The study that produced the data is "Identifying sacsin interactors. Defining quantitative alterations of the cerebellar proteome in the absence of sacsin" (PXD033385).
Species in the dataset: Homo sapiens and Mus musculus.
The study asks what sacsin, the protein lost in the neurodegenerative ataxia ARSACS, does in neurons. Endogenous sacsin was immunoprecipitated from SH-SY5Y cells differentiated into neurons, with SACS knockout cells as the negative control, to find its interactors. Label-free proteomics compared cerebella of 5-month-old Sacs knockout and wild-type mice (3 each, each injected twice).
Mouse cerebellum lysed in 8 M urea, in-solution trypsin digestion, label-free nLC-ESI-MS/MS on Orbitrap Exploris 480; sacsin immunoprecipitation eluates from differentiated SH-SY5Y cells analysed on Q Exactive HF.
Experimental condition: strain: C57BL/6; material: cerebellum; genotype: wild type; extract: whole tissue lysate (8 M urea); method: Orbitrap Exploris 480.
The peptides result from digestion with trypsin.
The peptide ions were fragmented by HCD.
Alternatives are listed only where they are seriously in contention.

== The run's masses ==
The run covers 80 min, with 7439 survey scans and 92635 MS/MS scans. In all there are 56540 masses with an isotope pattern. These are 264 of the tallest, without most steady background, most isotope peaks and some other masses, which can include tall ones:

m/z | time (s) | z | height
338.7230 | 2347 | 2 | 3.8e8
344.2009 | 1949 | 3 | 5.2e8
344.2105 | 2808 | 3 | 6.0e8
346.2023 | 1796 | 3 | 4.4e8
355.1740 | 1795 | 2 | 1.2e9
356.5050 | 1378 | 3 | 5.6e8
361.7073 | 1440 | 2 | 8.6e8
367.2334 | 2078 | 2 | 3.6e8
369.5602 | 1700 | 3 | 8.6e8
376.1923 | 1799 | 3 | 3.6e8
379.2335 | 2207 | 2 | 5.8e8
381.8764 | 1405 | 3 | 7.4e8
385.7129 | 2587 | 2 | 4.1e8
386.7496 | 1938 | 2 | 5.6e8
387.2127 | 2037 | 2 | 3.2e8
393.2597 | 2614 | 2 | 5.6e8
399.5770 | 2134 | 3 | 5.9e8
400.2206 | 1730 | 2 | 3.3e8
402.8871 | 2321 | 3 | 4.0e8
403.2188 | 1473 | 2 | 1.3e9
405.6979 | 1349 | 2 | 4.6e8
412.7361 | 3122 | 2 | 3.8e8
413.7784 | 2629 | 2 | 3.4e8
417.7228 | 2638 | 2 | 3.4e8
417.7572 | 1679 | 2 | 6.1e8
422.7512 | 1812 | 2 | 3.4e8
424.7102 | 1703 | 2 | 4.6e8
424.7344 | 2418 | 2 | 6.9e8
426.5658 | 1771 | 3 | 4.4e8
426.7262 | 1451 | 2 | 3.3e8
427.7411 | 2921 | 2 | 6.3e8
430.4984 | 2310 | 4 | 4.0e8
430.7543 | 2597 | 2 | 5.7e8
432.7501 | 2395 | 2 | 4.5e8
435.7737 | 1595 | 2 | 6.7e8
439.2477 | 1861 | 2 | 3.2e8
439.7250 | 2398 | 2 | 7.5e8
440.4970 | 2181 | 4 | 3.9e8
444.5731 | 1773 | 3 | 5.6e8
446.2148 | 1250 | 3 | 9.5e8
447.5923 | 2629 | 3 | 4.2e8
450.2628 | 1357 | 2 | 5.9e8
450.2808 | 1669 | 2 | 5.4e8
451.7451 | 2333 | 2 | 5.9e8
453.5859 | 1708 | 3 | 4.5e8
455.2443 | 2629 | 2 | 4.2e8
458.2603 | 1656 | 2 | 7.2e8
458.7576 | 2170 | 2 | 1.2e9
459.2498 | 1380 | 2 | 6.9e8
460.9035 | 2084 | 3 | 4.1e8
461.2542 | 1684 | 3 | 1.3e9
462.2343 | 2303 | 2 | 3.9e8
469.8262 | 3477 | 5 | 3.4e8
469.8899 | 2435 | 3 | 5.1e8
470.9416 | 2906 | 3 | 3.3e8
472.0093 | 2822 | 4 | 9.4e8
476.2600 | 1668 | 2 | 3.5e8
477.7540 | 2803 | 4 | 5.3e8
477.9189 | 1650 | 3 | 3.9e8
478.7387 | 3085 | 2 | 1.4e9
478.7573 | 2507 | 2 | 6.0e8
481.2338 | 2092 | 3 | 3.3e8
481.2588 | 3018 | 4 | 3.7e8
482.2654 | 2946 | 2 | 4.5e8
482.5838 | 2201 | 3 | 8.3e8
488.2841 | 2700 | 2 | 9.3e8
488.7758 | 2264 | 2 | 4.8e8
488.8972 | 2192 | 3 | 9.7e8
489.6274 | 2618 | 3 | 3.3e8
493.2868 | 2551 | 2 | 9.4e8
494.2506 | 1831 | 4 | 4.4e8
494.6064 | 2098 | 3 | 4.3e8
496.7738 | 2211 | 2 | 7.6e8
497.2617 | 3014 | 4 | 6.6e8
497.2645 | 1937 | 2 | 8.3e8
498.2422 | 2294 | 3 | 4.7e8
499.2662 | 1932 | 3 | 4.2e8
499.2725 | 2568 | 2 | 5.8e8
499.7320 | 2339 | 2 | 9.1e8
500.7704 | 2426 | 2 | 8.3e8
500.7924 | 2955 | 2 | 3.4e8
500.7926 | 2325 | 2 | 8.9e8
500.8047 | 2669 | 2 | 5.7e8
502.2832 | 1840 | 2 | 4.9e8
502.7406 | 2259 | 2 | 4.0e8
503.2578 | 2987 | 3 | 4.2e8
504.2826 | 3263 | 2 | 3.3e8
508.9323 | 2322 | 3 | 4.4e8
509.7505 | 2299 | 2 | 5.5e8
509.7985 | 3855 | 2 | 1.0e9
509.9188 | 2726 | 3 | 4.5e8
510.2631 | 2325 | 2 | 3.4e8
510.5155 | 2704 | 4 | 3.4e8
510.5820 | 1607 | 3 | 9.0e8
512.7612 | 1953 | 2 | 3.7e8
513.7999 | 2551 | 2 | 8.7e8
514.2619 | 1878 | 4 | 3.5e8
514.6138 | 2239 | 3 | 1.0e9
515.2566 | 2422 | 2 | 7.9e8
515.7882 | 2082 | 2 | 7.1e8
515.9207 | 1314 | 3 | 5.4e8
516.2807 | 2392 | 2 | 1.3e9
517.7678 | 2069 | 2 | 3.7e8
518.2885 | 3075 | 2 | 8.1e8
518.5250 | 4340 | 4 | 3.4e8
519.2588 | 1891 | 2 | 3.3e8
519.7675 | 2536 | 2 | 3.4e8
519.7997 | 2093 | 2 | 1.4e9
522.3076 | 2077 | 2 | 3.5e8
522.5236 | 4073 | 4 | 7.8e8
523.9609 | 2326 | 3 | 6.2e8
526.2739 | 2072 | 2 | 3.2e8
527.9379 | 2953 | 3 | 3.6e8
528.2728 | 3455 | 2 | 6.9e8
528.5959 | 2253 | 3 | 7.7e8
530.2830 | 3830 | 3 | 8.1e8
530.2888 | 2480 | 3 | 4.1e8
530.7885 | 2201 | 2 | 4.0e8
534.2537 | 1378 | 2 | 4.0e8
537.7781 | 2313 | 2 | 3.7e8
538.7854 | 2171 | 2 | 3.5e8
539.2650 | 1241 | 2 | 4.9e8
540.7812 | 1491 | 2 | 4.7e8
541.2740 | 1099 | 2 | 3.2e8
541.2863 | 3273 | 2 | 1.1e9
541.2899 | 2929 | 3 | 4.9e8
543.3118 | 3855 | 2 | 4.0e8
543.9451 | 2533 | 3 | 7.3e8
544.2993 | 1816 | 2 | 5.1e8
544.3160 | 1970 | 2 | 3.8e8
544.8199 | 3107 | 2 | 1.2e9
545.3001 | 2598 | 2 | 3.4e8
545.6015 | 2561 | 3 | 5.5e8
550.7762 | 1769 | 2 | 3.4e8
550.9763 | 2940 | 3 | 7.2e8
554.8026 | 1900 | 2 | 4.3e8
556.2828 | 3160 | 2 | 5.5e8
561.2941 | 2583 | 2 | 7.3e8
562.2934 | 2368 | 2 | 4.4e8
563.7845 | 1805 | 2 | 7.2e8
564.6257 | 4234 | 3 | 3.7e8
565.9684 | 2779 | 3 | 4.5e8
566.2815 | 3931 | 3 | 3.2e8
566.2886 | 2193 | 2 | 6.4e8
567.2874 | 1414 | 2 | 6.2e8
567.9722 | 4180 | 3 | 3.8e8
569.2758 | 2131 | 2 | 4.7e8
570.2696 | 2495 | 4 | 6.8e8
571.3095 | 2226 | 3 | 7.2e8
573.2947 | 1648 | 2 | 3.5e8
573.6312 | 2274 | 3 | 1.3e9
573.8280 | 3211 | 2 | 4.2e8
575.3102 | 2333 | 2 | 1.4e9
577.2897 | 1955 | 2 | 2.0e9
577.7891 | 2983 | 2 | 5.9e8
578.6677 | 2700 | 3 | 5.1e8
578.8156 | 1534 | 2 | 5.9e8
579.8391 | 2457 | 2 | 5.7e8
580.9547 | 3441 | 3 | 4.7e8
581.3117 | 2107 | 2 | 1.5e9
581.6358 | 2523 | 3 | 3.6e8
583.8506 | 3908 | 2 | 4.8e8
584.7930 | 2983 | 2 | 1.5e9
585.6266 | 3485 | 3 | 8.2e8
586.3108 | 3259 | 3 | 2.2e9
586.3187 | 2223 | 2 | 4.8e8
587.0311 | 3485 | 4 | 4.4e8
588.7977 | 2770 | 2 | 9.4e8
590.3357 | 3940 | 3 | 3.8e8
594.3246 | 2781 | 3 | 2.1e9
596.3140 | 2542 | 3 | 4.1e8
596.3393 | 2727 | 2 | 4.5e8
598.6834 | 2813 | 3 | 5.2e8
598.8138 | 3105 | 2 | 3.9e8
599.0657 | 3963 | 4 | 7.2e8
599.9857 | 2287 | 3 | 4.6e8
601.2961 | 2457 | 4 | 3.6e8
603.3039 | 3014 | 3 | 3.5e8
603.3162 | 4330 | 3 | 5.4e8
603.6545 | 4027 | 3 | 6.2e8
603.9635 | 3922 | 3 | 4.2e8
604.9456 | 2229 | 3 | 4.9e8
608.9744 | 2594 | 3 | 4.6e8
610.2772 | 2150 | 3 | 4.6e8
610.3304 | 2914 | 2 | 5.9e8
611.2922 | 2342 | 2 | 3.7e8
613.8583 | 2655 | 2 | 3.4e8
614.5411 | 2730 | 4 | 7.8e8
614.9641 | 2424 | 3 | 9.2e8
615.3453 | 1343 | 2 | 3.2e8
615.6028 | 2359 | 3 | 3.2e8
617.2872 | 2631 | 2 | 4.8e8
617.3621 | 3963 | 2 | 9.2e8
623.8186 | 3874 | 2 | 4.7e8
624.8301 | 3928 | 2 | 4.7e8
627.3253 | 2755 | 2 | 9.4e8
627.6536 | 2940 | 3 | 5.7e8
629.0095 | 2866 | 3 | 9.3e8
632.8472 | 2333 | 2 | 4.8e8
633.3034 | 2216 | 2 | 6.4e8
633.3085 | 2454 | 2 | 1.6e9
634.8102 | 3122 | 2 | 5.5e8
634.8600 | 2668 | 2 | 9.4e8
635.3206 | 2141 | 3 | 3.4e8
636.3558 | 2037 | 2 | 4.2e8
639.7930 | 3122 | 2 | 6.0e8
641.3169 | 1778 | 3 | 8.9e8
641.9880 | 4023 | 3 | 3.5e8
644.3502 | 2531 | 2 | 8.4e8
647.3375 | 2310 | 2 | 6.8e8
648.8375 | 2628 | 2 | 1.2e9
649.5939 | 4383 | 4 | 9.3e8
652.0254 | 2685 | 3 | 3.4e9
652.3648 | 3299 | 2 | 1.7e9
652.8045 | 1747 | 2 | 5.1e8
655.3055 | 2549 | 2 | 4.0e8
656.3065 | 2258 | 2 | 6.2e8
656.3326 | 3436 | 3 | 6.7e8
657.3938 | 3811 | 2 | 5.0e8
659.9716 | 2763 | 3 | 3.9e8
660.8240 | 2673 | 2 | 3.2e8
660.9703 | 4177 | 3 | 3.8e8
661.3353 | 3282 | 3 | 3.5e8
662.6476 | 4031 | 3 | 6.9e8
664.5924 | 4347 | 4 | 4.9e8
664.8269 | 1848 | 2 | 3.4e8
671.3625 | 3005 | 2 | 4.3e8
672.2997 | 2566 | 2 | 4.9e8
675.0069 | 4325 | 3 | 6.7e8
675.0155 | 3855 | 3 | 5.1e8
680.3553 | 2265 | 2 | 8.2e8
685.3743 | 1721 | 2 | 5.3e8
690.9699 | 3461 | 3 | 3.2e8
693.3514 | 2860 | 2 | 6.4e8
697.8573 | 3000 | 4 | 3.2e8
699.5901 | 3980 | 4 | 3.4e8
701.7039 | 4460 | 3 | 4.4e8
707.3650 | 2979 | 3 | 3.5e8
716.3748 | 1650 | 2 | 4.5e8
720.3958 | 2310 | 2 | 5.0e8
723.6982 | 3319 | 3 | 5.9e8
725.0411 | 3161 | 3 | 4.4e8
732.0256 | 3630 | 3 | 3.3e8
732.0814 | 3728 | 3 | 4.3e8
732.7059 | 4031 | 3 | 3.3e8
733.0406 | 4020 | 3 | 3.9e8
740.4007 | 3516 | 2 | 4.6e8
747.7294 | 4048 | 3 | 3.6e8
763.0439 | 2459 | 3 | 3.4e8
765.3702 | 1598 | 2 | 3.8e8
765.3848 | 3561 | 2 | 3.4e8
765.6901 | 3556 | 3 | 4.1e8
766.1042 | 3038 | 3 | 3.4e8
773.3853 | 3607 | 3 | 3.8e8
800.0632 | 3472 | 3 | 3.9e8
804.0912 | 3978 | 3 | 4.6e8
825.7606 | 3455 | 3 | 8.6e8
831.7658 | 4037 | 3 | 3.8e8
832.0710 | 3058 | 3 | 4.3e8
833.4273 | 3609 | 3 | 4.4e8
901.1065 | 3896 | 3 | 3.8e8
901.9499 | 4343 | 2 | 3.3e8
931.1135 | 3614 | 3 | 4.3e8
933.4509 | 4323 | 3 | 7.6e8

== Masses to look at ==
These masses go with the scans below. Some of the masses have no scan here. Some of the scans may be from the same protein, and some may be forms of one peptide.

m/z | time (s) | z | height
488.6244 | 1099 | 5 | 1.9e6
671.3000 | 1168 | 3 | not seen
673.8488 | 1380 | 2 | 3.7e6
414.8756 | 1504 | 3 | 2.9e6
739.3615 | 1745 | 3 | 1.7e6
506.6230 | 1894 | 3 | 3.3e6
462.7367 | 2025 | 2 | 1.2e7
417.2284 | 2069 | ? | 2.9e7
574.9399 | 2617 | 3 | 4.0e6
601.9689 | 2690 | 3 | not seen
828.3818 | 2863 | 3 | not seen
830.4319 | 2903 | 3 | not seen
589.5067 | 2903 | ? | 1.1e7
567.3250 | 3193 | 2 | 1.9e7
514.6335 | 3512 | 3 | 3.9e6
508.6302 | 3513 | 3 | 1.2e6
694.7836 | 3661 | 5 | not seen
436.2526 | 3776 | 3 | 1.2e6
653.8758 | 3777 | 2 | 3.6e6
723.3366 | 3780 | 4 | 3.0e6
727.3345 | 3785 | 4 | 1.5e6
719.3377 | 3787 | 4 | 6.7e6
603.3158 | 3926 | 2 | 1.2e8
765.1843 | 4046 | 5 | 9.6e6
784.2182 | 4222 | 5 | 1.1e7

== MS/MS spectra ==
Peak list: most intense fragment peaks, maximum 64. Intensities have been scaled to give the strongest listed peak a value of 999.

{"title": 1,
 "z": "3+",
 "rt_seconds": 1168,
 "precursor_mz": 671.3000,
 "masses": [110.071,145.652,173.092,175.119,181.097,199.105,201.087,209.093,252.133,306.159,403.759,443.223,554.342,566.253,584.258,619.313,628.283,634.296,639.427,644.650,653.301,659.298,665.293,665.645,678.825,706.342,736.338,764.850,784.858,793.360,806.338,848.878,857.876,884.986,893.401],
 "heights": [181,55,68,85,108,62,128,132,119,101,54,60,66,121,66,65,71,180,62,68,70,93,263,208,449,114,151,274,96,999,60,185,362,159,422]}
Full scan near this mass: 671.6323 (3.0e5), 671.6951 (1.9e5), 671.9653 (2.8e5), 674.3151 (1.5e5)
Marked peaks:
175.119	y1
306.159	y2
634.296	y5
806.338	y7
678.825	y12 2+
736.338	y13 2+
764.850	y14 2+
793.360	y15 2+
857.876	y16 2+
893.401	y17 2+
628.283	y18 3+
848.878	y16-H2O 2+
209.093	b2-H2O
199.105	a2
665.293	prec-H2O 3+
173.092	internal AE-CO
201.087	internal AE
110.071	imm H
Top candidate: EPAEGGDGSHRLGDAQEMR (high)

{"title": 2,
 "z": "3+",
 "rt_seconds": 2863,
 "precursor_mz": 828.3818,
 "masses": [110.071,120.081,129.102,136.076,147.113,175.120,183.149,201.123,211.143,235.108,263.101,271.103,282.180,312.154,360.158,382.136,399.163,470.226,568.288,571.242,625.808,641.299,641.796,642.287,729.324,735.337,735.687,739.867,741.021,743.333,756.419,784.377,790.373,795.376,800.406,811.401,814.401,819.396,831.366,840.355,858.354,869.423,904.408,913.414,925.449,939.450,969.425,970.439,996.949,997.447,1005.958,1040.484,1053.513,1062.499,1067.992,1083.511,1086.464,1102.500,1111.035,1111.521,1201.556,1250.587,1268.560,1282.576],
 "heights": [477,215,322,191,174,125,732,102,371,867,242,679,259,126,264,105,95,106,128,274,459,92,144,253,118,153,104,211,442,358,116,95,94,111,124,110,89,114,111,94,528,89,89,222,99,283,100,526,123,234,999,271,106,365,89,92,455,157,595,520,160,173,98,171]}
Marked peaks:
271.103	y2
399.163	y3
571.242	y5
642.287	y6
743.333	y7
858.354	y8
1086.464	y10
1282.576	y12
641.796	y12 2+
913.414	y17 2+
970.439	y18 2+
1005.958	y19 2+
1062.499	y20 2+
1111.035	y21 2+
741.021	y21 3+
263.101	b2
360.158	b3
1201.556	b11
382.136	y3-NH3
840.355	y8-H2O
904.408	y17-H2O 2+
996.949	y19-H2O 2+
997.447	y19-NH3 2+
1102.500	y21-NH3 2+
641.299	b6-NH3
969.425	b9-NH3
235.108	a2
183.149	internal PI-CO
211.143	internal PI
282.180	internal PIA
312.154	internal PVD
110.071	imm H
120.081	imm F
Top candidate: DFPIANGDRQSPVDIDTATAQHD (high)

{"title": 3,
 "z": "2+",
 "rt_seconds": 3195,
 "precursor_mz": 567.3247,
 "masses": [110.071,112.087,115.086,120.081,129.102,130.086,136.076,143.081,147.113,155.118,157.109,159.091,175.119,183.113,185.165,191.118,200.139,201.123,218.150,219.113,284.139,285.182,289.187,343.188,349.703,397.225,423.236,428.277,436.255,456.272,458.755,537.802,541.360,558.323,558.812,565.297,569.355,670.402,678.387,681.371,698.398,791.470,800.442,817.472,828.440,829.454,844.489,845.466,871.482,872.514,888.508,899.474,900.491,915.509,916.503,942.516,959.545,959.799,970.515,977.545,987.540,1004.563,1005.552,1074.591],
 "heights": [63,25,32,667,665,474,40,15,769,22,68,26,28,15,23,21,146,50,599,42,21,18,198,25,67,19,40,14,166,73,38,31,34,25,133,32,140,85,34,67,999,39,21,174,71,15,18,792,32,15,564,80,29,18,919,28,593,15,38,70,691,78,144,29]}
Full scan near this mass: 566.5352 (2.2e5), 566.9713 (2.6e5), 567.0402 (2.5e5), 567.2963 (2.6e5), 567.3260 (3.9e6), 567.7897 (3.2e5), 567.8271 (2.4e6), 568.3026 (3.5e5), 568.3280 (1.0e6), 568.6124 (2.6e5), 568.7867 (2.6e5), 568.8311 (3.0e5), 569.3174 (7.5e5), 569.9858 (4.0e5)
Marked peaks:
147.113	y1
218.150	y2
289.187	y3
436.255	y4
565.297	y5
678.387	y6
791.470	y7
977.545	y8
343.188	b2
456.272	b3
569.355	b4
285.182	b4 2+
698.398	b5
349.703	b5 2+
845.466	b6
423.236	b6 2+
916.503	b7
458.755	b7 2+
987.540	b8
129.102	y1-H2O
130.086	y1-NH3
200.139	y2-H2O
201.123	y2-NH3
681.371	b5-NH3
828.440	b6-NH3
899.474	b7-NH3
970.515	b8-NH3
428.277	a3
541.360	a4
670.402	a5
817.472	a6
888.508	a7
959.545	a8
558.323	prec-H2O 2+
558.812	prec-NH3 2+
115.086	internal AA-CO
143.081	internal AA
191.118	internal FA-CO
219.113	internal FA
112.087	imm R-NH3
120.081	imm F
159.091	imm W
Top candidate: RWLLEFAAK (high)

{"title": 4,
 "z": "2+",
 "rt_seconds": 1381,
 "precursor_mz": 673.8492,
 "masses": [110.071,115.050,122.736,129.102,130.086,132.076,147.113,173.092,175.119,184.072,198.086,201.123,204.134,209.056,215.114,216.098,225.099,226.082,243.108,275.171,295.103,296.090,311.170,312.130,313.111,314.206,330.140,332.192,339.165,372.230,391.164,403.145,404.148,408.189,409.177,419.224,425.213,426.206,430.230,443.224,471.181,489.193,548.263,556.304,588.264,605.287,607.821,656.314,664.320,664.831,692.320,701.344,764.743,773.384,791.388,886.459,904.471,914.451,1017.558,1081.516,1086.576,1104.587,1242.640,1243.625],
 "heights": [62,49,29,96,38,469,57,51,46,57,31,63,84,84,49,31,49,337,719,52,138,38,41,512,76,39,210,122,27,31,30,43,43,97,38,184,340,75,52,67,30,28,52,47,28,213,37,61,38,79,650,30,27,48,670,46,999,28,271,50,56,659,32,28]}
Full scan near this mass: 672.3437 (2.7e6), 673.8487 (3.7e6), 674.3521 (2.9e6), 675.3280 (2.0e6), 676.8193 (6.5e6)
Marked peaks:
147.113	y1
204.134	y2
275.171	y3
332.192	y4
419.224	y5
548.263	y6
605.287	y7
692.320	y8
791.388	y9
904.471	y10
1017.558	y11
1104.587	y12
243.108	b2
330.140	b3
443.224	b4
556.304	b5
129.102	y1-H2O
130.086	y1-NH3
588.264	y7-NH3
773.384	y9-H2O
886.459	y10-H2O
1086.576	y12-H2O
607.821	y13-H2O 2+
225.099	b2-H2O
226.082	b2-NH3
312.130	b3-H2O
313.111	b3-NH3
425.213	b4-H2O
215.114	a2
198.086	internal QS-H2O
201.123	internal SI
216.098	internal QS
314.206	internal SII
Top candidate: NQSIIVSGESGAGK (high)

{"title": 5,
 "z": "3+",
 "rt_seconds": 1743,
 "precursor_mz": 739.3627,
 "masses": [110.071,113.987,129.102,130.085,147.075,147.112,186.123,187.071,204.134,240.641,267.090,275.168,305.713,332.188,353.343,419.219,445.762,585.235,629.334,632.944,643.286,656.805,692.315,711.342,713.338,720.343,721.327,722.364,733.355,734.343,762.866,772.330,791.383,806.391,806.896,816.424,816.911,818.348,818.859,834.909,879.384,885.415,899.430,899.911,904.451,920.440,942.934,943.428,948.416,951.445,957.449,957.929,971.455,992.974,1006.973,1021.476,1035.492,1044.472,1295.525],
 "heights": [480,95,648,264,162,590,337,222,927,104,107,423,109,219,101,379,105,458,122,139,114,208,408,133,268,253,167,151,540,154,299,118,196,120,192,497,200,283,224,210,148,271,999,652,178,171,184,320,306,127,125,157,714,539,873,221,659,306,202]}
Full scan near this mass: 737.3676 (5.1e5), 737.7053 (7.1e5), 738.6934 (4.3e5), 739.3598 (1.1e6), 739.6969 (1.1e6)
Compared with scan 4, the neutral mass is about 869.38 Da heavier. Recurring here: scan 4's y1, y2, y3, y4, y5, y8, y9 and y10.
Marked peaks:
147.112	y1
204.134	y2
275.168	y3
332.188	y4
419.219	y5
692.315	y8
791.383	y9
904.451	y10
816.424	y16 2+
585.235	b5
656.805	b11 2+
713.338	b12 2+
762.866	b13 2+
806.391	b14 2+
834.909	b15 2+
899.430	b16 2+
942.934	b17 2+
971.455	b18 2+
1006.973	b19 2+
1035.492	b20 2+
129.102	y1-H2O
130.085	y1-NH3
186.123	y2-H2O
733.355	prec-H2O 3+
187.071	internal GE
806.896	b14 2+ isotope
943.428	b17 2+ isotope
Top candidate: (-17.03)-QMARDERNQSIIVSGESGAGK (high)

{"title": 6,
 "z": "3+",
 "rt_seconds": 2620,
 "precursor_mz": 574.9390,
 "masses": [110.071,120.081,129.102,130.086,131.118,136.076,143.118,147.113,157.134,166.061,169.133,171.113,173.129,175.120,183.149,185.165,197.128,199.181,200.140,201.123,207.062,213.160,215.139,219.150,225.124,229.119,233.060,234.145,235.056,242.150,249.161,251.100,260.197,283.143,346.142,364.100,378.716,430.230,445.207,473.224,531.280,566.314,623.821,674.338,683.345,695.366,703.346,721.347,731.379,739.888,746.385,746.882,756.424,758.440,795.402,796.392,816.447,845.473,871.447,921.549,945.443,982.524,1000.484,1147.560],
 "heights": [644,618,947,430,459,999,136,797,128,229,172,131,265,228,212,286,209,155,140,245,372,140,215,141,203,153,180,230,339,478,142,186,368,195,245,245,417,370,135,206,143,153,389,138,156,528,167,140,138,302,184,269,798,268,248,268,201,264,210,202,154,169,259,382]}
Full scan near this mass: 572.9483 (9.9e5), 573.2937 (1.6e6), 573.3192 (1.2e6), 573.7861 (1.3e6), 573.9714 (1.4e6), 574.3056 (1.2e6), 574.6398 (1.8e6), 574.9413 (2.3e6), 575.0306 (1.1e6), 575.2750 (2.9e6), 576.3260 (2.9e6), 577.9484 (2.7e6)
Marked peaks:
147.113	y1
430.230	y4
531.280	y5
756.424	y7
378.716	y7 2+
871.447	y8
1000.484	y9
1147.560	y10
623.821	y11 2+
796.392	y14 2+
235.056	b2
364.100	b3
129.102	y1-H2O
130.086	y1-NH3
207.062	a2
346.142	internal CEI
120.081	imm F
Top candidate: MCEIVFEDPKTPGEK (high)

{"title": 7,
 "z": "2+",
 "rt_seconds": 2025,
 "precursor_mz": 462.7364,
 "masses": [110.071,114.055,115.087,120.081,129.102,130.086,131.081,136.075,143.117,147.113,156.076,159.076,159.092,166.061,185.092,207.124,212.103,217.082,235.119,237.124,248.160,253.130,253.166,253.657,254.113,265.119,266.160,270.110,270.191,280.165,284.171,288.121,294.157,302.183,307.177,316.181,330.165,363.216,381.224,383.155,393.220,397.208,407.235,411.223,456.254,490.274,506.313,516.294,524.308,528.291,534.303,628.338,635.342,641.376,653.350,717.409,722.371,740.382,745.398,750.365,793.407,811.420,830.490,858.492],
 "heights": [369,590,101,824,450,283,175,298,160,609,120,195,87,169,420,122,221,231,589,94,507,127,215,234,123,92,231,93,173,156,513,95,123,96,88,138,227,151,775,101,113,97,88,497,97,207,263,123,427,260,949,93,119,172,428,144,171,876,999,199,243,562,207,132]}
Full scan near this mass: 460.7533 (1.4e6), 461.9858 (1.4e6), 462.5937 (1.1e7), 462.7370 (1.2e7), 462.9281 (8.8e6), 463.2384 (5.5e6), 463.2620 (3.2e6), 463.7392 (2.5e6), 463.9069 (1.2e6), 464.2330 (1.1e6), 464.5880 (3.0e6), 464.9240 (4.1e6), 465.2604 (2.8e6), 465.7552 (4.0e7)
Marked peaks:
147.113	y1
248.160	y2
411.223	y3
524.308	y4
653.350	y5
740.382	y6
811.420	y7
114.055	b1
185.092	b2
129.102	y1-H2O
130.086	y1-NH3
635.342	y5-H2O
722.371	y6-H2O
793.407	y7-H2O
397.208	y7-H2O 2+
254.113	b3-H2O
383.155	b4-H2O
270.110	internal ASE-H2O
288.121	internal ASE
330.165	internal SEL
136.075	imm Y
Top candidate: (+42.01)-AASELYTK (high)
Further peaks fit a co-eluting peptide: LRYTPNIFPHK/3 at m/z 462.59, with b2 270.191, y2 284.171, y3 381.224, y4 528.291, b4 534.303, y5 641.376, b6 745.398

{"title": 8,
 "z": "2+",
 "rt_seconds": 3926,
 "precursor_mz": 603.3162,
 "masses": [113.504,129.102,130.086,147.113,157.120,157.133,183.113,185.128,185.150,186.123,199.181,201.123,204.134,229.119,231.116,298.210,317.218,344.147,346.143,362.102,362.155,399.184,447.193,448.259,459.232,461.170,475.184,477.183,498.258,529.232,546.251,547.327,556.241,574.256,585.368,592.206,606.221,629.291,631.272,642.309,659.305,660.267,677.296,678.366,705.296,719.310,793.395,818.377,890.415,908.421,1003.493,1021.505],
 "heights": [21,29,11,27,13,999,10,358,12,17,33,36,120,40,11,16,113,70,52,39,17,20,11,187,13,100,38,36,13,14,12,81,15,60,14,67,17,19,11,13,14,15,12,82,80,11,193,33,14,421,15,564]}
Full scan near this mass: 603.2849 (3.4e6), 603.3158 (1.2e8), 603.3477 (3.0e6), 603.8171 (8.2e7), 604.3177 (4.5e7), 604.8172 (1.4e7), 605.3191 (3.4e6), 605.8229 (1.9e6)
Marked peaks:
147.113	y1
204.134	y2
317.218	y3
448.259	y4
547.327	y5
678.366	y6
793.395	y7
908.421	y8
1021.505	y9
185.128	b2
298.210	b3
659.305	b6
129.102	y1-H2O
130.086	y1-NH3
186.123	y2-H2O
890.415	y8-H2O
1003.493	y9-H2O
157.133	a2
201.123	internal LD-CO
229.119	internal LD
231.116	internal MV
344.147	internal LDD
346.143	internal DMV
362.102	internal DDM
362.155	internal MVM
461.170	internal DDMV
475.184	internal LDDM
477.183	internal DMVM
Top candidate: AILDDMVMLGK (high)

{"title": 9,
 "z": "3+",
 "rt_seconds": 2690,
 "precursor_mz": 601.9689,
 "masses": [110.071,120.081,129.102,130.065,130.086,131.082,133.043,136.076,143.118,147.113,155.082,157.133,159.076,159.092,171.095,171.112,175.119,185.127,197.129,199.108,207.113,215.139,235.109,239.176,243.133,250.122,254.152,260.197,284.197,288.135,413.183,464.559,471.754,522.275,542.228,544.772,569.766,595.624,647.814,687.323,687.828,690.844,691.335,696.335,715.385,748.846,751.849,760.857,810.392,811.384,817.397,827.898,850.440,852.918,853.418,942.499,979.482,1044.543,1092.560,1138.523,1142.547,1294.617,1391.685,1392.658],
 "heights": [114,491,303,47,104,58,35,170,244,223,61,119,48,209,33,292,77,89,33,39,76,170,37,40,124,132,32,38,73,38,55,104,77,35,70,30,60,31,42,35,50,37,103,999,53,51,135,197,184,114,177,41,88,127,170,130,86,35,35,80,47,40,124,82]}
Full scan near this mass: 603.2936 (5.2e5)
Marked peaks:
147.113	y1
250.122	y2
413.183	y3
542.228	y4
1138.523	y9
569.766	y9 2+
1294.617	y11
647.814	y11 2+
696.335	y12 2+
760.857	y13 2+
817.397	y14 2+
852.918	y15 2+
171.112	b2
284.197	b3
129.102	y1-H2O
130.086	y1-NH3
687.323	y12-H2O 2+
687.828	y12-NH3 2+
751.849	y13-H2O 2+
143.118	a2
155.082	internal PG
157.133	internal AI-CO
185.127	internal AI
197.129	internal VP
215.139	internal IE-CO
243.133	internal IE
254.152	internal PGV
136.076	imm Y
853.418	y15 2+ isotope
Top candidate: VAIEPGVPREVDEYCK (high)

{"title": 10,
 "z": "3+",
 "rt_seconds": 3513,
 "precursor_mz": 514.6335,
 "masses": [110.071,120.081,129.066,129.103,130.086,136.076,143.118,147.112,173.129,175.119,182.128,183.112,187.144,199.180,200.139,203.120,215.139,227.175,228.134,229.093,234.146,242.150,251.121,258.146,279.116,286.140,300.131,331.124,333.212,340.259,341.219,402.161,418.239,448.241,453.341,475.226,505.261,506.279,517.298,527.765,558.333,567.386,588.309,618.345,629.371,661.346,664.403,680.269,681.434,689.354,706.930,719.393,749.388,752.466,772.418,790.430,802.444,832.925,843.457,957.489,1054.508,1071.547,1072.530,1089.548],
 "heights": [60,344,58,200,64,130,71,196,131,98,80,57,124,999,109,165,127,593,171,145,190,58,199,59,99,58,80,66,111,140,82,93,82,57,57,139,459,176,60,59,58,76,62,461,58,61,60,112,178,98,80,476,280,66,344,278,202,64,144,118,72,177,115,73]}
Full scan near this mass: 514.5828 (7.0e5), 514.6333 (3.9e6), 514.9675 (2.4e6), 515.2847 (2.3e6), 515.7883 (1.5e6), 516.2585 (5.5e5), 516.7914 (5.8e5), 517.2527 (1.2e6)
Marked peaks:
147.112	y1
234.146	y2
333.212	y3
448.241	y4
505.261	y5
618.345	y6
719.393	y7
790.430	y8
1089.548	y11
227.175	b2
340.259	b3
453.341	b4
567.386	b5
681.434	b6
752.466	b7
129.103	y1-H2O
130.086	y1-NH3
772.418	y8-H2O
843.457	y9-H2O
1071.547	y11-H2O
1072.530	y11-NH3
664.403	b6-NH3
199.180	a2
187.144	internal TL-CO
200.139	internal IN-CO
215.139	internal TL
228.134	internal IN
229.093	internal NN
286.140	internal LGD
300.131	internal NNA
341.219	internal LIN
Top candidate: LLLINNAATLGDVSK (high)

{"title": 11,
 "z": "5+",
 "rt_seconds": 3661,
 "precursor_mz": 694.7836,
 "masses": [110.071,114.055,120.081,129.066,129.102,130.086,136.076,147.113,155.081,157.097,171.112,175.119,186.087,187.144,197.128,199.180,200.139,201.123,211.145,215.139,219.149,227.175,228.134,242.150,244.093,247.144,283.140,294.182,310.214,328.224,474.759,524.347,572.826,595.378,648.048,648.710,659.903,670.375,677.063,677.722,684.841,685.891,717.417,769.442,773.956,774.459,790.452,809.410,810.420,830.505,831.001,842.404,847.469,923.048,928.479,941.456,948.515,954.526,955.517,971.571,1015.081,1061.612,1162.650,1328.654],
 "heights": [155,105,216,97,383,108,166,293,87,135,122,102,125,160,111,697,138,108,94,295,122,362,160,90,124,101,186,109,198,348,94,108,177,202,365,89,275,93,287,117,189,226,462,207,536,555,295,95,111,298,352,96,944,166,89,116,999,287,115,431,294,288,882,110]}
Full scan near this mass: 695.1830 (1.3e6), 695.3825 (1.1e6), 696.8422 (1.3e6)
Marked peaks:
147.113	y1
595.378	y10 2+
659.903	y11 2+
717.417	y12 2+
773.956	y13 2+
830.505	y14 2+
923.048	y16 2+
971.571	y17 2+
648.048	y17 3+
1015.081	y18 2+
677.063	y18 3+
670.375	b6
769.442	b7
954.526	b9
1328.654	b12
948.515	b26 3+
129.102	y1-H2O
130.086	y1-NH3
283.140	internal PGQ
774.459	y13 2+ isotope
831.001	y14 2+ isotope
Top candidate: KIGELEVGQMENISPGQIIDEPIRPVNIPRK (fairly high)
Further peaks fit a co-eluting peptide: IITLTGPTNAIFK/2 at m/z 694.91, with b2 227.175, y2 294.182, b3 328.224, y7 790.452, y8 847.469, y11 1162.650

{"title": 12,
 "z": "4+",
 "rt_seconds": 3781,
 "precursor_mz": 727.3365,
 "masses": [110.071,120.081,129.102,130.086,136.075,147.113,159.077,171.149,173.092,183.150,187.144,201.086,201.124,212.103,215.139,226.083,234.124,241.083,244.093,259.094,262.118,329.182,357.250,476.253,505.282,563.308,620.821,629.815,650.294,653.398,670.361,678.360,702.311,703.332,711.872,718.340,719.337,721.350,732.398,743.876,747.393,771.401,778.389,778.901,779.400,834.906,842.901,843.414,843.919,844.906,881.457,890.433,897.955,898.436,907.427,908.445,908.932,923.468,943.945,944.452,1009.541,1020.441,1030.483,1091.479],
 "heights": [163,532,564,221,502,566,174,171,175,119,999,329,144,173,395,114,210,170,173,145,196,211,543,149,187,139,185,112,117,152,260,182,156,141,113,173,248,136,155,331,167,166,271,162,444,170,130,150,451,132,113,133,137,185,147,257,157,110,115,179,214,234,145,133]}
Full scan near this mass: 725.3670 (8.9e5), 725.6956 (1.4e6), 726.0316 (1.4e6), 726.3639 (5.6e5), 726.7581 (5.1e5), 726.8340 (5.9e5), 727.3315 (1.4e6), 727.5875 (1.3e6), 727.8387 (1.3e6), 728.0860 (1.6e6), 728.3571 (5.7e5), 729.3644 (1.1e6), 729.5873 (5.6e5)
Marked peaks:
147.113	y1
357.250	y3
653.398	y6
563.308	y9 2+
620.821	y10 2+
670.361	y11 2+
743.876	y12 2+
779.400	y13 2+
843.919	y14 2+
908.445	y15 2+
943.945	y16 2+
215.139	b2
329.182	b3
476.253	b4
719.337	b6
1020.441	b9
1091.479	b10
129.102	y1-H2O
130.086	y1-NH3
747.393	y13-CH4SO 2+
834.906	y14-H2O 2+
702.311	b6-NH3
187.144	a2
173.092	internal AE-CO
201.086	internal AE
226.083	internal NE-H2O
234.124	internal NF-CO
241.083	internal EE-H2O
244.093	internal NE
259.094	internal EE
262.118	internal NF
120.081	imm F
944.452	y16 2+ isotope
Top candidate: TLNFNEEGDAEEAM(+15.99)VDNW(+15.99)RPAQPLK (medium)

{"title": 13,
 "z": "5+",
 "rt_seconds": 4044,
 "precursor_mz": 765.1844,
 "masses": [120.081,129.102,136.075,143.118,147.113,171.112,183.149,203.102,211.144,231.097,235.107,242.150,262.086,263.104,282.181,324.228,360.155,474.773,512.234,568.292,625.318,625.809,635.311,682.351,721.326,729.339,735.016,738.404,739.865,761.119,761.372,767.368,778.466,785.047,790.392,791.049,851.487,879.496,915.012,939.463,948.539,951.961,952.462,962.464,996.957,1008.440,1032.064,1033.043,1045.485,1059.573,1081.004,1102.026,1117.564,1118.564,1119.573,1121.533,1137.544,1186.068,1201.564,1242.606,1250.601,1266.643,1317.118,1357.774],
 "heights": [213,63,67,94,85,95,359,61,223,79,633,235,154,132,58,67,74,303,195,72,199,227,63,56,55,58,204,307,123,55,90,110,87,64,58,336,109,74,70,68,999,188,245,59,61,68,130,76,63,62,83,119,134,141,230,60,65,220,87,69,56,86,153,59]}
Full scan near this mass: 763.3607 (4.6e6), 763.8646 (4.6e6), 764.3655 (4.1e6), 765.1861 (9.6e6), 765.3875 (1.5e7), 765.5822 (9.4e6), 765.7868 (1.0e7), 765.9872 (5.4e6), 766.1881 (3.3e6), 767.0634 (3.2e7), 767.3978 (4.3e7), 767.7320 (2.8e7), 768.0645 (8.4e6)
Compared with scan 2, the neutral mass is about 1338.76 Da heavier. Shared peaks include scan 2's b2, b3 and b11.
Marked peaks:
147.113	y1
512.234	y4
625.318	y5
738.404	y6
851.487	y7
948.539	y8
474.773	y8 2+
1357.774	y12
263.104	b2
360.155	b3
1201.564	b11
1317.118	b25 2+
129.102	y1-H2O
1059.573	y9-NH3
235.107	a2
183.149	internal PI-CO
211.144	internal PI
242.150	internal LQ
282.181	internal PIA
324.228	internal PLL
120.081	imm F
136.075	imm Y
Top candidate: DFPIANGDRQSPVDIDTATAQHDPALQPLLISYDK (fairly high)

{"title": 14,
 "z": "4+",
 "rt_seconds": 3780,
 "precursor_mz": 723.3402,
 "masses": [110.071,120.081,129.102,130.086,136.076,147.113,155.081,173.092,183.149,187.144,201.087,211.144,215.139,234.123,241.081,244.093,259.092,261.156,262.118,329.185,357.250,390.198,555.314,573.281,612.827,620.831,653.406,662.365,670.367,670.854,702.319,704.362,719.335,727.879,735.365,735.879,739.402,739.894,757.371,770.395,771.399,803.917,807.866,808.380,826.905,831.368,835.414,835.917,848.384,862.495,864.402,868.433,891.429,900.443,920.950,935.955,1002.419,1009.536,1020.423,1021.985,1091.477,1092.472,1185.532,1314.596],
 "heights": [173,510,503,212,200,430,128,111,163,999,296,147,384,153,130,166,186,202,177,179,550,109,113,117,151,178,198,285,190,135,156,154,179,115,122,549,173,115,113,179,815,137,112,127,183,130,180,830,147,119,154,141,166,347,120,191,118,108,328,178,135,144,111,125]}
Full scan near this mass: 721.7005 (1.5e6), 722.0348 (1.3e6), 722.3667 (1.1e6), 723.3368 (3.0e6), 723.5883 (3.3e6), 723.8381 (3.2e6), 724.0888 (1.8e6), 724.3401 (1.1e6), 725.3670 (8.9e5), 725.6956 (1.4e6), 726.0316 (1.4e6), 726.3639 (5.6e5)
Marked peaks:
147.113	y1
357.250	y3
653.406	y6
555.314	y9 2+
612.827	y10 2+
662.365	y11 2+
735.879	y12 2+
771.399	y13 2+
835.917	y14 2+
900.443	y15 2+
935.955	y16 2+
1021.985	y18 2+
215.139	b2
329.185	b3
719.335	b6
848.384	b7
1020.423	b9
1091.477	b10
129.102	y1-H2O
130.086	y1-NH3
739.402	y13-CH4SO 2+
803.917	y14-CH4SO 2+
826.905	y14-H2O 2+
891.429	y15-H2O 2+
702.319	b6-NH3
1002.419	b9-H2O
187.144	a2
173.092	internal AE-CO
183.149	internal PL-CO
201.087	internal AE
211.144	internal PL
234.123	internal NF-CO
241.081	internal EE-H2O
244.093	internal NE
259.092	internal EE
262.118	internal NF
120.081	imm F
1092.472	b10 isotope
Top candidate: TLNFNEEGDAEEAM(+15.99)VDNWRPAQPLK (high)

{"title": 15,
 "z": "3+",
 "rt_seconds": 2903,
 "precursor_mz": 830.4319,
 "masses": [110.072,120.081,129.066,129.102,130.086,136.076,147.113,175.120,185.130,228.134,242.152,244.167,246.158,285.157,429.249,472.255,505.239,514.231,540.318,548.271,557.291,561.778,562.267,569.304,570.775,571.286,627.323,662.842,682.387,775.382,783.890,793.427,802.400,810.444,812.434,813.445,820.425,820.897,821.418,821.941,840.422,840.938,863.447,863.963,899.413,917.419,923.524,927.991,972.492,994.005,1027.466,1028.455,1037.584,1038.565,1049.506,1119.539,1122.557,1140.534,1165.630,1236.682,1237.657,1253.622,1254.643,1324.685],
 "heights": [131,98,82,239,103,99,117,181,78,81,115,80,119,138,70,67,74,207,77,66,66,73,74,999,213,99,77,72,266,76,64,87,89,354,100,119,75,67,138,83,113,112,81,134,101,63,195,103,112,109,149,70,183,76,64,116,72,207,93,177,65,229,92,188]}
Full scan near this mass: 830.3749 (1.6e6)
Marked peaks:
175.120	y1
246.158	y2
472.255	y4
569.304	y5
285.157	y5 2+
682.387	y6
810.444	y7
923.524	y8
1037.584	y9
1165.630	y10
1236.682	y11
899.413	b7
1027.466	b8
514.231	b8 2+
1140.534	b9
570.775	b9 2+
1253.622	b10
627.323	b10 2+
1324.685	b11
662.842	b11 2+
783.890	b13 2+
840.422	b14 2+
1122.557	b19 2+
793.427	y7-NH3
505.239	b8-H2O 2+
561.778	b9-H2O 2+
562.267	b9-NH3 2+
775.382	b13-NH3 2+
185.130	internal LA
228.134	internal NL
242.152	internal QL
Top candidate: EENNRQQQLLAQNLQLPPEAR (high)

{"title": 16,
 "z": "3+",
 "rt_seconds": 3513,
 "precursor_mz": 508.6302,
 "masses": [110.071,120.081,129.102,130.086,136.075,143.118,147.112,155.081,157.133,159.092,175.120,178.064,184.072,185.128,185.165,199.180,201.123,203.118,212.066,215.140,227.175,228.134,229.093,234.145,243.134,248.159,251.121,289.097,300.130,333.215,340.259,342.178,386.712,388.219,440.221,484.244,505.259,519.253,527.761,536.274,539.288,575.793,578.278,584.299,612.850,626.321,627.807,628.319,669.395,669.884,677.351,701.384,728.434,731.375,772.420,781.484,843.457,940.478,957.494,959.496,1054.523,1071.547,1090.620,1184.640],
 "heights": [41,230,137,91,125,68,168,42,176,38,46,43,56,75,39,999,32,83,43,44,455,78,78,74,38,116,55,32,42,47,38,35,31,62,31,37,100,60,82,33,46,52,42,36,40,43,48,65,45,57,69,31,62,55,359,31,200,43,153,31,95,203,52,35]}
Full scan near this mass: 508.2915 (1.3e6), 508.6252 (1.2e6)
Relative to scan 10, this peptide measures about 18.01 Da lighter. Shared peaks include scan 10's b2, b3, y1, y2, y3 and y5. Moved by the same mass: that scan's y7 to 701.384, y8 to 772.420, y11 to 1071.547.
Marked peaks:
147.112	y1
234.145	y2
333.215	y3
505.259	y5
701.384	y7
772.420	y8
386.712	y8 2+
843.457	y9
957.494	y10
1071.547	y11
536.274	y11 2+
1184.640	y12
227.175	b2
340.259	b3
129.102	y1-H2O
130.086	y1-NH3
940.478	y10-NH3
1054.523	y11-NH3
527.761	y11-NH3 2+
584.299	y12-NH3 2+
199.180	a2
155.081	internal AT(-18.01)
228.134	internal IN
229.093	internal NN
300.130	internal NNA
342.178	internal INN
Top candidate: LLLINNAAT(-18.01)LGDVSK (fairly high)

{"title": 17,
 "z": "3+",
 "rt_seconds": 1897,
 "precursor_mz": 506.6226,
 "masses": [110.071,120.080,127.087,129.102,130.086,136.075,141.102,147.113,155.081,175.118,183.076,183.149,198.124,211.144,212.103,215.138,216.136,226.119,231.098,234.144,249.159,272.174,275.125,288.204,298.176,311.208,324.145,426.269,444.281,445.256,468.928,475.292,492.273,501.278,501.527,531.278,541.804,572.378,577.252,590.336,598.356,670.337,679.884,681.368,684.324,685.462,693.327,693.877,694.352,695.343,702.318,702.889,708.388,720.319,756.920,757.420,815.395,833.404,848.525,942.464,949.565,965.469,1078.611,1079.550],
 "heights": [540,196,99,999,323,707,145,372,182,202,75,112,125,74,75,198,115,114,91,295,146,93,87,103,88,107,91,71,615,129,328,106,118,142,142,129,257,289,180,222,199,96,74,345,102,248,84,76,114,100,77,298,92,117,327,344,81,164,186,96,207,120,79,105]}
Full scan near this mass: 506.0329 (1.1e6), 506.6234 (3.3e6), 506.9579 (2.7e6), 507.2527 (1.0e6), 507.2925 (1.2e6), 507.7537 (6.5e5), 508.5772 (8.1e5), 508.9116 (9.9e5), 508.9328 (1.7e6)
Marked peaks:
147.113	y1
234.144	y2
444.281	y4
572.378	y5
685.462	y6
848.525	y7
949.565	y8
475.292	y8 2+
1078.611	y9
590.336	y10 2+
702.889	y13 2+
468.928	y13 3+
670.337	b7
833.404	b8
129.102	y1-H2O
130.086	y1-NH3
216.136	y2-H2O
426.269	y4-H2O
693.877	y13-H2O 2+
815.395	b8-H2O
226.119	internal AT(-18.01)A
298.176	internal PIS
136.075	imm Y
Top candidate: LAT(-18.01)ATETYIKPISK (medium)

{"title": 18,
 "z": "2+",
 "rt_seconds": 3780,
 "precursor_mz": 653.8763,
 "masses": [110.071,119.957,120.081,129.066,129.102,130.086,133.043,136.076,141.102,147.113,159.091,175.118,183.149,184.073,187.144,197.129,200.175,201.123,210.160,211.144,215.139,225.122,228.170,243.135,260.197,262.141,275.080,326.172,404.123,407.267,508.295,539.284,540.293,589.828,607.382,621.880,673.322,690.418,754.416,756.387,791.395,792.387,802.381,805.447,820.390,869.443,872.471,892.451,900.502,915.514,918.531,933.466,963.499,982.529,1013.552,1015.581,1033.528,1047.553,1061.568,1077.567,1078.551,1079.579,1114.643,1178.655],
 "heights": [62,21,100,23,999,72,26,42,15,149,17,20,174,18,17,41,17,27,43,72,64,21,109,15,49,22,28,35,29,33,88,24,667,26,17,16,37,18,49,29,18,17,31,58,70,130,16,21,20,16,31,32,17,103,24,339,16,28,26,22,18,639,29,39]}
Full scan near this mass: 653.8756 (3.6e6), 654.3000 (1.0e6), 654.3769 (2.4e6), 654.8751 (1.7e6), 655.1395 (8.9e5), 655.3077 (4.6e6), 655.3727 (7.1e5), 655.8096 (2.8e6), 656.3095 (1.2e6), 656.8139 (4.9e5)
Marked peaks:
147.113	y1
260.197	y2
407.267	y3
607.382	y5
754.416	y6
869.443	y7
982.529	y8
1079.579	y9
540.293	y9 2+
1178.655	y10
589.828	y10 2+
228.170	b2
1047.553	b9
129.102	y1-H2O
130.086	y1-NH3
690.418	y6-CH4SO
805.447	y7-CH4SO
918.531	y8-CH4SO
1015.581	y9-CH4SO
1061.568	y9-H2O
508.295	y9-CH4SO 2+
1114.643	y10-CH4SO
210.160	b2-H2O
211.144	b2-NH3
200.175	a2
621.880	prec-CH4SO 2+
197.129	internal VP
201.123	internal SL
326.172	internal PLD
673.322	internal PLDM(+15.99)SL
120.081	imm F
Top candidate: KVPLDM(+15.99)SLFLK (high)

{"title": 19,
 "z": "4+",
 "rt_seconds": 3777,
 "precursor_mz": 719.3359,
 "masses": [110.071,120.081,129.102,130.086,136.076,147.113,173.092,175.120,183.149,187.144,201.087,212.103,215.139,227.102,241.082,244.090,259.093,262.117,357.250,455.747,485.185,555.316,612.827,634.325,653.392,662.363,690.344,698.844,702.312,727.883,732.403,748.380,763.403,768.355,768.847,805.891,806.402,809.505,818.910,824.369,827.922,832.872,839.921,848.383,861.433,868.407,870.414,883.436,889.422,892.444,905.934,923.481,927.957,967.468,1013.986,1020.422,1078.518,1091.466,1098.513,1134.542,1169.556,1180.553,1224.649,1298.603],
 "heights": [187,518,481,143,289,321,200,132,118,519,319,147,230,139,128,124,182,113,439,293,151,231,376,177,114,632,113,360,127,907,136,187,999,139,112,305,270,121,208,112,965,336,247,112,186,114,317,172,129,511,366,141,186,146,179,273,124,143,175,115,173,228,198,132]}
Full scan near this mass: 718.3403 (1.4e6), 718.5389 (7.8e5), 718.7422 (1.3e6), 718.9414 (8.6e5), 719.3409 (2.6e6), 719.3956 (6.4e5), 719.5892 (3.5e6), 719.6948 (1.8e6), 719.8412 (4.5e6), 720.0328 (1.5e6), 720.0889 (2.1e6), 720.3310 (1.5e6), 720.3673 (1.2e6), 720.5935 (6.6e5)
Relative to scan 14, this peptide measures about 16.02 Da lighter. The peaks in common include scan 14's b9, b10, y1, y3, y6, y9 2+, y10 2+ and y11 2+. Shifted by that mass, divided by the ion's charge: scan 14's y12 2+ to 727.883, y13 2+ to 763.403, y14 2+ to 827.922, y15 2+ to 892.444, y16 2+ to 927.957.
Marked peaks:
147.113	y1
357.250	y3
653.392	y6
809.505	y7
555.316	y9 2+
1224.649	y10
612.827	y10 2+
662.363	y11 2+
727.883	y12 2+
763.403	y13 2+
827.922	y14 2+
892.444	y15 2+
927.957	y16 2+
1013.986	y18 2+
1078.518	y19 2+
215.139	b2
848.383	b7
1020.422	b9
1091.466	b10
129.102	y1-H2O
130.086	y1-NH3
818.910	y14-H2O 2+
883.436	y15-H2O 2+
702.312	b6-NH3
187.144	a2
173.092	internal AE-CO
201.087	internal AE
241.082	internal EE-H2O
259.093	internal EE
262.117	internal NF
120.081	imm F
Top candidate: TLNFNEEGDAEEAMVDNWRPAQPLK (high)

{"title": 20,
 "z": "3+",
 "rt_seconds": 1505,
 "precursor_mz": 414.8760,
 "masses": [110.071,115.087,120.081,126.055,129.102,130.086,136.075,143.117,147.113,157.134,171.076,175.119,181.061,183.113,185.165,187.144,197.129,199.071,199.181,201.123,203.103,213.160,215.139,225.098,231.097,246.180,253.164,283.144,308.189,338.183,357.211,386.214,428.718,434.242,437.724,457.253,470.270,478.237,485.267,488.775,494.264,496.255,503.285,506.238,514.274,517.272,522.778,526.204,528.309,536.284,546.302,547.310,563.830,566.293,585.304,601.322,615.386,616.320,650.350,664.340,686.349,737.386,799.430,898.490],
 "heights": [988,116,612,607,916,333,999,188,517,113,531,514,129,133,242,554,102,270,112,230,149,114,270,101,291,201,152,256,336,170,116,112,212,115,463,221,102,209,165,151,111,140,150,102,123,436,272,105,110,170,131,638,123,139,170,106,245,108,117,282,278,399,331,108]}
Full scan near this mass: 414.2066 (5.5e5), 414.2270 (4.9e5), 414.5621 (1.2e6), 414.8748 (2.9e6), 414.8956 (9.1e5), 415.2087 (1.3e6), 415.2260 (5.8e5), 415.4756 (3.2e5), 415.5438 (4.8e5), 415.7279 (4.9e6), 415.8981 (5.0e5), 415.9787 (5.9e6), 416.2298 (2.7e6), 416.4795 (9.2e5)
Marked peaks:
147.113	y1
246.180	y2
503.285	y4
650.350	y5
737.386	y6
437.724	y7 2+
494.264	y8 2+
522.778	y9 2+
566.293	y10 2+
199.071	b2
506.238	b5
129.102	y1-H2O
130.086	y1-NH3
357.211	y3-NH3
485.267	y4-H2O
428.718	y7-H2O 2+
181.061	b2-H2O
171.076	a2
478.237	a5
338.183	internal LHS
110.071	imm H
120.081	imm F
Top candidate: (-18.01)-ESGLHSFEQVK (fairly high)

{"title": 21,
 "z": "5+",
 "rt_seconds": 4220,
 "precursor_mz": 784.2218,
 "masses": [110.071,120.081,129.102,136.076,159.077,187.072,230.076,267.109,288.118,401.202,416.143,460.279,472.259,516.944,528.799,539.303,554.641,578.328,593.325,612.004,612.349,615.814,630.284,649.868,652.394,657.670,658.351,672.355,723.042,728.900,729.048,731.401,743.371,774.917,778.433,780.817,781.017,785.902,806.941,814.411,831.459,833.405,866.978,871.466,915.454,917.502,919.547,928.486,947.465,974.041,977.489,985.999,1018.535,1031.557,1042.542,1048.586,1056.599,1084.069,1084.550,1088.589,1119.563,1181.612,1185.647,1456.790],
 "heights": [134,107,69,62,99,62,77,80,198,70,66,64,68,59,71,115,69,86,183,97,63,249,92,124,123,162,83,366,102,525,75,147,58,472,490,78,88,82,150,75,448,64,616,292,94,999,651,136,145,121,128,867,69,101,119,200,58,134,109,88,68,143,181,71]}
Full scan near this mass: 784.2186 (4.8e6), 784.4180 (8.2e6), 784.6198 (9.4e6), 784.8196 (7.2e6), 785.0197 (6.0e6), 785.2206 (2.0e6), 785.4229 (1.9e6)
Marked peaks:
539.303	y4
652.394	y5
919.547	y8
460.279	y8 2+
1048.586	y9
1185.647	y10
593.325	y10 2+
649.868	y11 2+
731.401	y12 2+
774.917	y13 2+
516.944	y13 3+
831.459	y14 2+
554.641	y14 3+
866.978	y15 2+
917.502	y16 2+
612.004	y16 3+
974.041	y17 2+
1031.557	y18 2+
1088.589	y19 2+
1181.612	y21 2+
159.077	b2
288.118	b3
401.202	b4
1018.535	b9
615.814	b11 2+
672.355	b12 2+
1456.790	b13
728.900	b13 2+
778.433	b14 2+
806.941	b15 2+
871.466	b16 2+
928.486	b17 2+
985.999	b18 2+
657.670	b18 3+
1042.542	b19 2+
729.048	b20 3+
977.489	b18-NH3 2+
1084.069	b20-H2O 2+
1084.550	b20-NH3 2+
780.817	prec-NH3 5+
187.072	internal GE
230.076	internal ND
267.109	internal HE
416.143	internal GEND
110.071	imm H
136.076	imm Y
781.017	prec-NH3 5+ isotope
Top candidate: TGELPHLRNPDILVGENDLTALSYLHEPAVLHNLR (high)

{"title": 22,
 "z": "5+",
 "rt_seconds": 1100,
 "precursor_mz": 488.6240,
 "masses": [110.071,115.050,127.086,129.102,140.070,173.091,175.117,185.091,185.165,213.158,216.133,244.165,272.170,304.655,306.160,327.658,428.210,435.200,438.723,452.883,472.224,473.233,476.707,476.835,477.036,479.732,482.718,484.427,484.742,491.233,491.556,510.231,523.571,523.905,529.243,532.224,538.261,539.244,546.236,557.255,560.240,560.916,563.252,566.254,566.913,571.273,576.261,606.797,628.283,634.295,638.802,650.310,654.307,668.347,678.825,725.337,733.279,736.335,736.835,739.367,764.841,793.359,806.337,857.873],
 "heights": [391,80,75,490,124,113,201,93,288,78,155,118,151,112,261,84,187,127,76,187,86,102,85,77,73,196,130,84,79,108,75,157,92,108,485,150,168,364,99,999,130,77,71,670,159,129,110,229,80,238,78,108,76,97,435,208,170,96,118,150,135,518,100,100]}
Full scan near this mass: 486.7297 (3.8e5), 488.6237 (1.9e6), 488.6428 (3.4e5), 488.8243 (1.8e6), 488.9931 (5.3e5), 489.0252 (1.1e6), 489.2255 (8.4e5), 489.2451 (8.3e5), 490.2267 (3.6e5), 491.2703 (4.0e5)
Marked peaks:
175.117	y1
306.160	y2
435.200	y3
563.252	y4
634.295	y5
806.337	y7
538.261	y9 2+
606.797	y10 2+
650.310	y11 2+
678.825	y12 2+
452.883	y12 3+
736.335	y13 2+
491.233	y13 3+
764.841	y14 2+
510.231	y14 3+
793.359	y15 2+
529.243	y15 3+
857.873	y16 2+
628.283	y18 3+
557.255	b5
654.307	b6
327.658	b6 2+
725.337	b7
546.236	y4-NH3
428.210	b4-H2O
539.244	b5-H2O
115.050	internal GG
216.133	internal SK
110.071	imm H
736.835	y13 2+ isotope
Top candidate: ETSKE(-18.01)PAEGGDGSHRLGDAQEMR (very low); ET(-18.01)SKEPAEGGDGSHRLGDAQEMR (very low); ETS(-18.01)KEPAEGGDGSHRLGDAQEMR (very low); E(-18.01)TSKEPAEGGDGSHRLGDAQEMR (very low)

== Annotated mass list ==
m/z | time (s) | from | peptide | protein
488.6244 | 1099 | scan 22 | ETSKE(-18.01)PAEGGDGSHRLGDAQEMR (site uncertain) | Vat1l
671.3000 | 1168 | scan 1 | EPAEGGDGSHRLGDAQEMR | Vat1l
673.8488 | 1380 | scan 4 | NQSIIVSGESGAGK | Myo5a (or a close relative)
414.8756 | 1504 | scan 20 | (-18.01)-ESGLHSFEQVK | Acsl6
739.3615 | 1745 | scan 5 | (-17.03)-QMARDERNQSIIVSGESGAGK | Myo5a
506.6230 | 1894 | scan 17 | LAT(-18.01)ATETYIKPISK (uncertain) | Myo5a, if the peptide is right
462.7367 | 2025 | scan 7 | (+42.01)-AASELYTK | Myo5a
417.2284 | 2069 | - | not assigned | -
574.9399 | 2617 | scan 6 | MCEIVFEDPKTPGEK | Eprs1
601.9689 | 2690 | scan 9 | VAIEPGVPREVDEYCK | Sord
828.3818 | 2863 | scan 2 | DFPIANGDRQSPVDIDTATAQHD | Ca2
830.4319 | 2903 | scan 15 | EENNRQQQLLAQNLQLPPEAR | Myo5a
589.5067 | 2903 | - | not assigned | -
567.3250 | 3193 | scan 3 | RWLLEFAAK | Acsl6
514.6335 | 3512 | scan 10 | LLLINNAATLGDVSK | Spr
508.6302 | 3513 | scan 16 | LLLINNAAT(-18.01)LGDVSK | Spr
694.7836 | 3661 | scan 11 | KIGELEVGQMENISPGQIIDEPIRPVNIPRK | Myo5a
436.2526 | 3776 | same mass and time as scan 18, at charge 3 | KVPLDM(+15.99)SLFLK | Myo5a
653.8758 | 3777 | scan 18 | KVPLDM(+15.99)SLFLK | Myo5a
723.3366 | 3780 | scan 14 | TLNFNEEGDAEEAM(+15.99)VDNWRPAQPLK | Ca2
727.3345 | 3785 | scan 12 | TLNFNEEGDAEEAM(+15.99)VDNW(+15.99)RPAQPLK (uncertain) | Ca2, if the peptide is right
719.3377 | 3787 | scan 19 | TLNFNEEGDAEEAMVDNWRPAQPLK | Ca2
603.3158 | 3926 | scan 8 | AILDDMVMLGK | Acsl6
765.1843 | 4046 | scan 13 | DFPIANGDRQSPVDIDTATAQHDPALQPLLISYDK | Ca2
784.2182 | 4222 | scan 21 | TGELPHLRNPDILVGENDLTALSYLHEPAVLHNLR | Myo5a

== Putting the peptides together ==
- Scans 1 and 22: 2 peptides of Synaptic vesicle membrane protein VAT-1 homolog-like (Vat1l, Q80TB8). These scans cover residues 19-41 of its 417 residues.
- Scans 2, 13, 14 and 19: 3 peptides of Carbonic anhydrase 2 (Ca2, P00920). These scans cover residues 19-53 and 227-251 of its 260 residues. Scan 12 may belong here too.
- Scans 3, 8 and 20: 3 peptides of Long-chain-fatty-acid--CoA ligase 6 (Acsl6, Q91WC3). These scans cover residues 387-395 and 633-654 of its 697 residues.
- Scans 4, 5, 7, 11, 15, 18 and 21: 7 peptides of Unconventional myosin-Va (Myo5a, Q99104). These scans cover residues 2-9, 56-90, 149-169, 1147-1157, 1349-1369 and 1437-1467 of its 1853 residues. 1 of the peptides could also come from a close relative. Scan 17 may belong here too.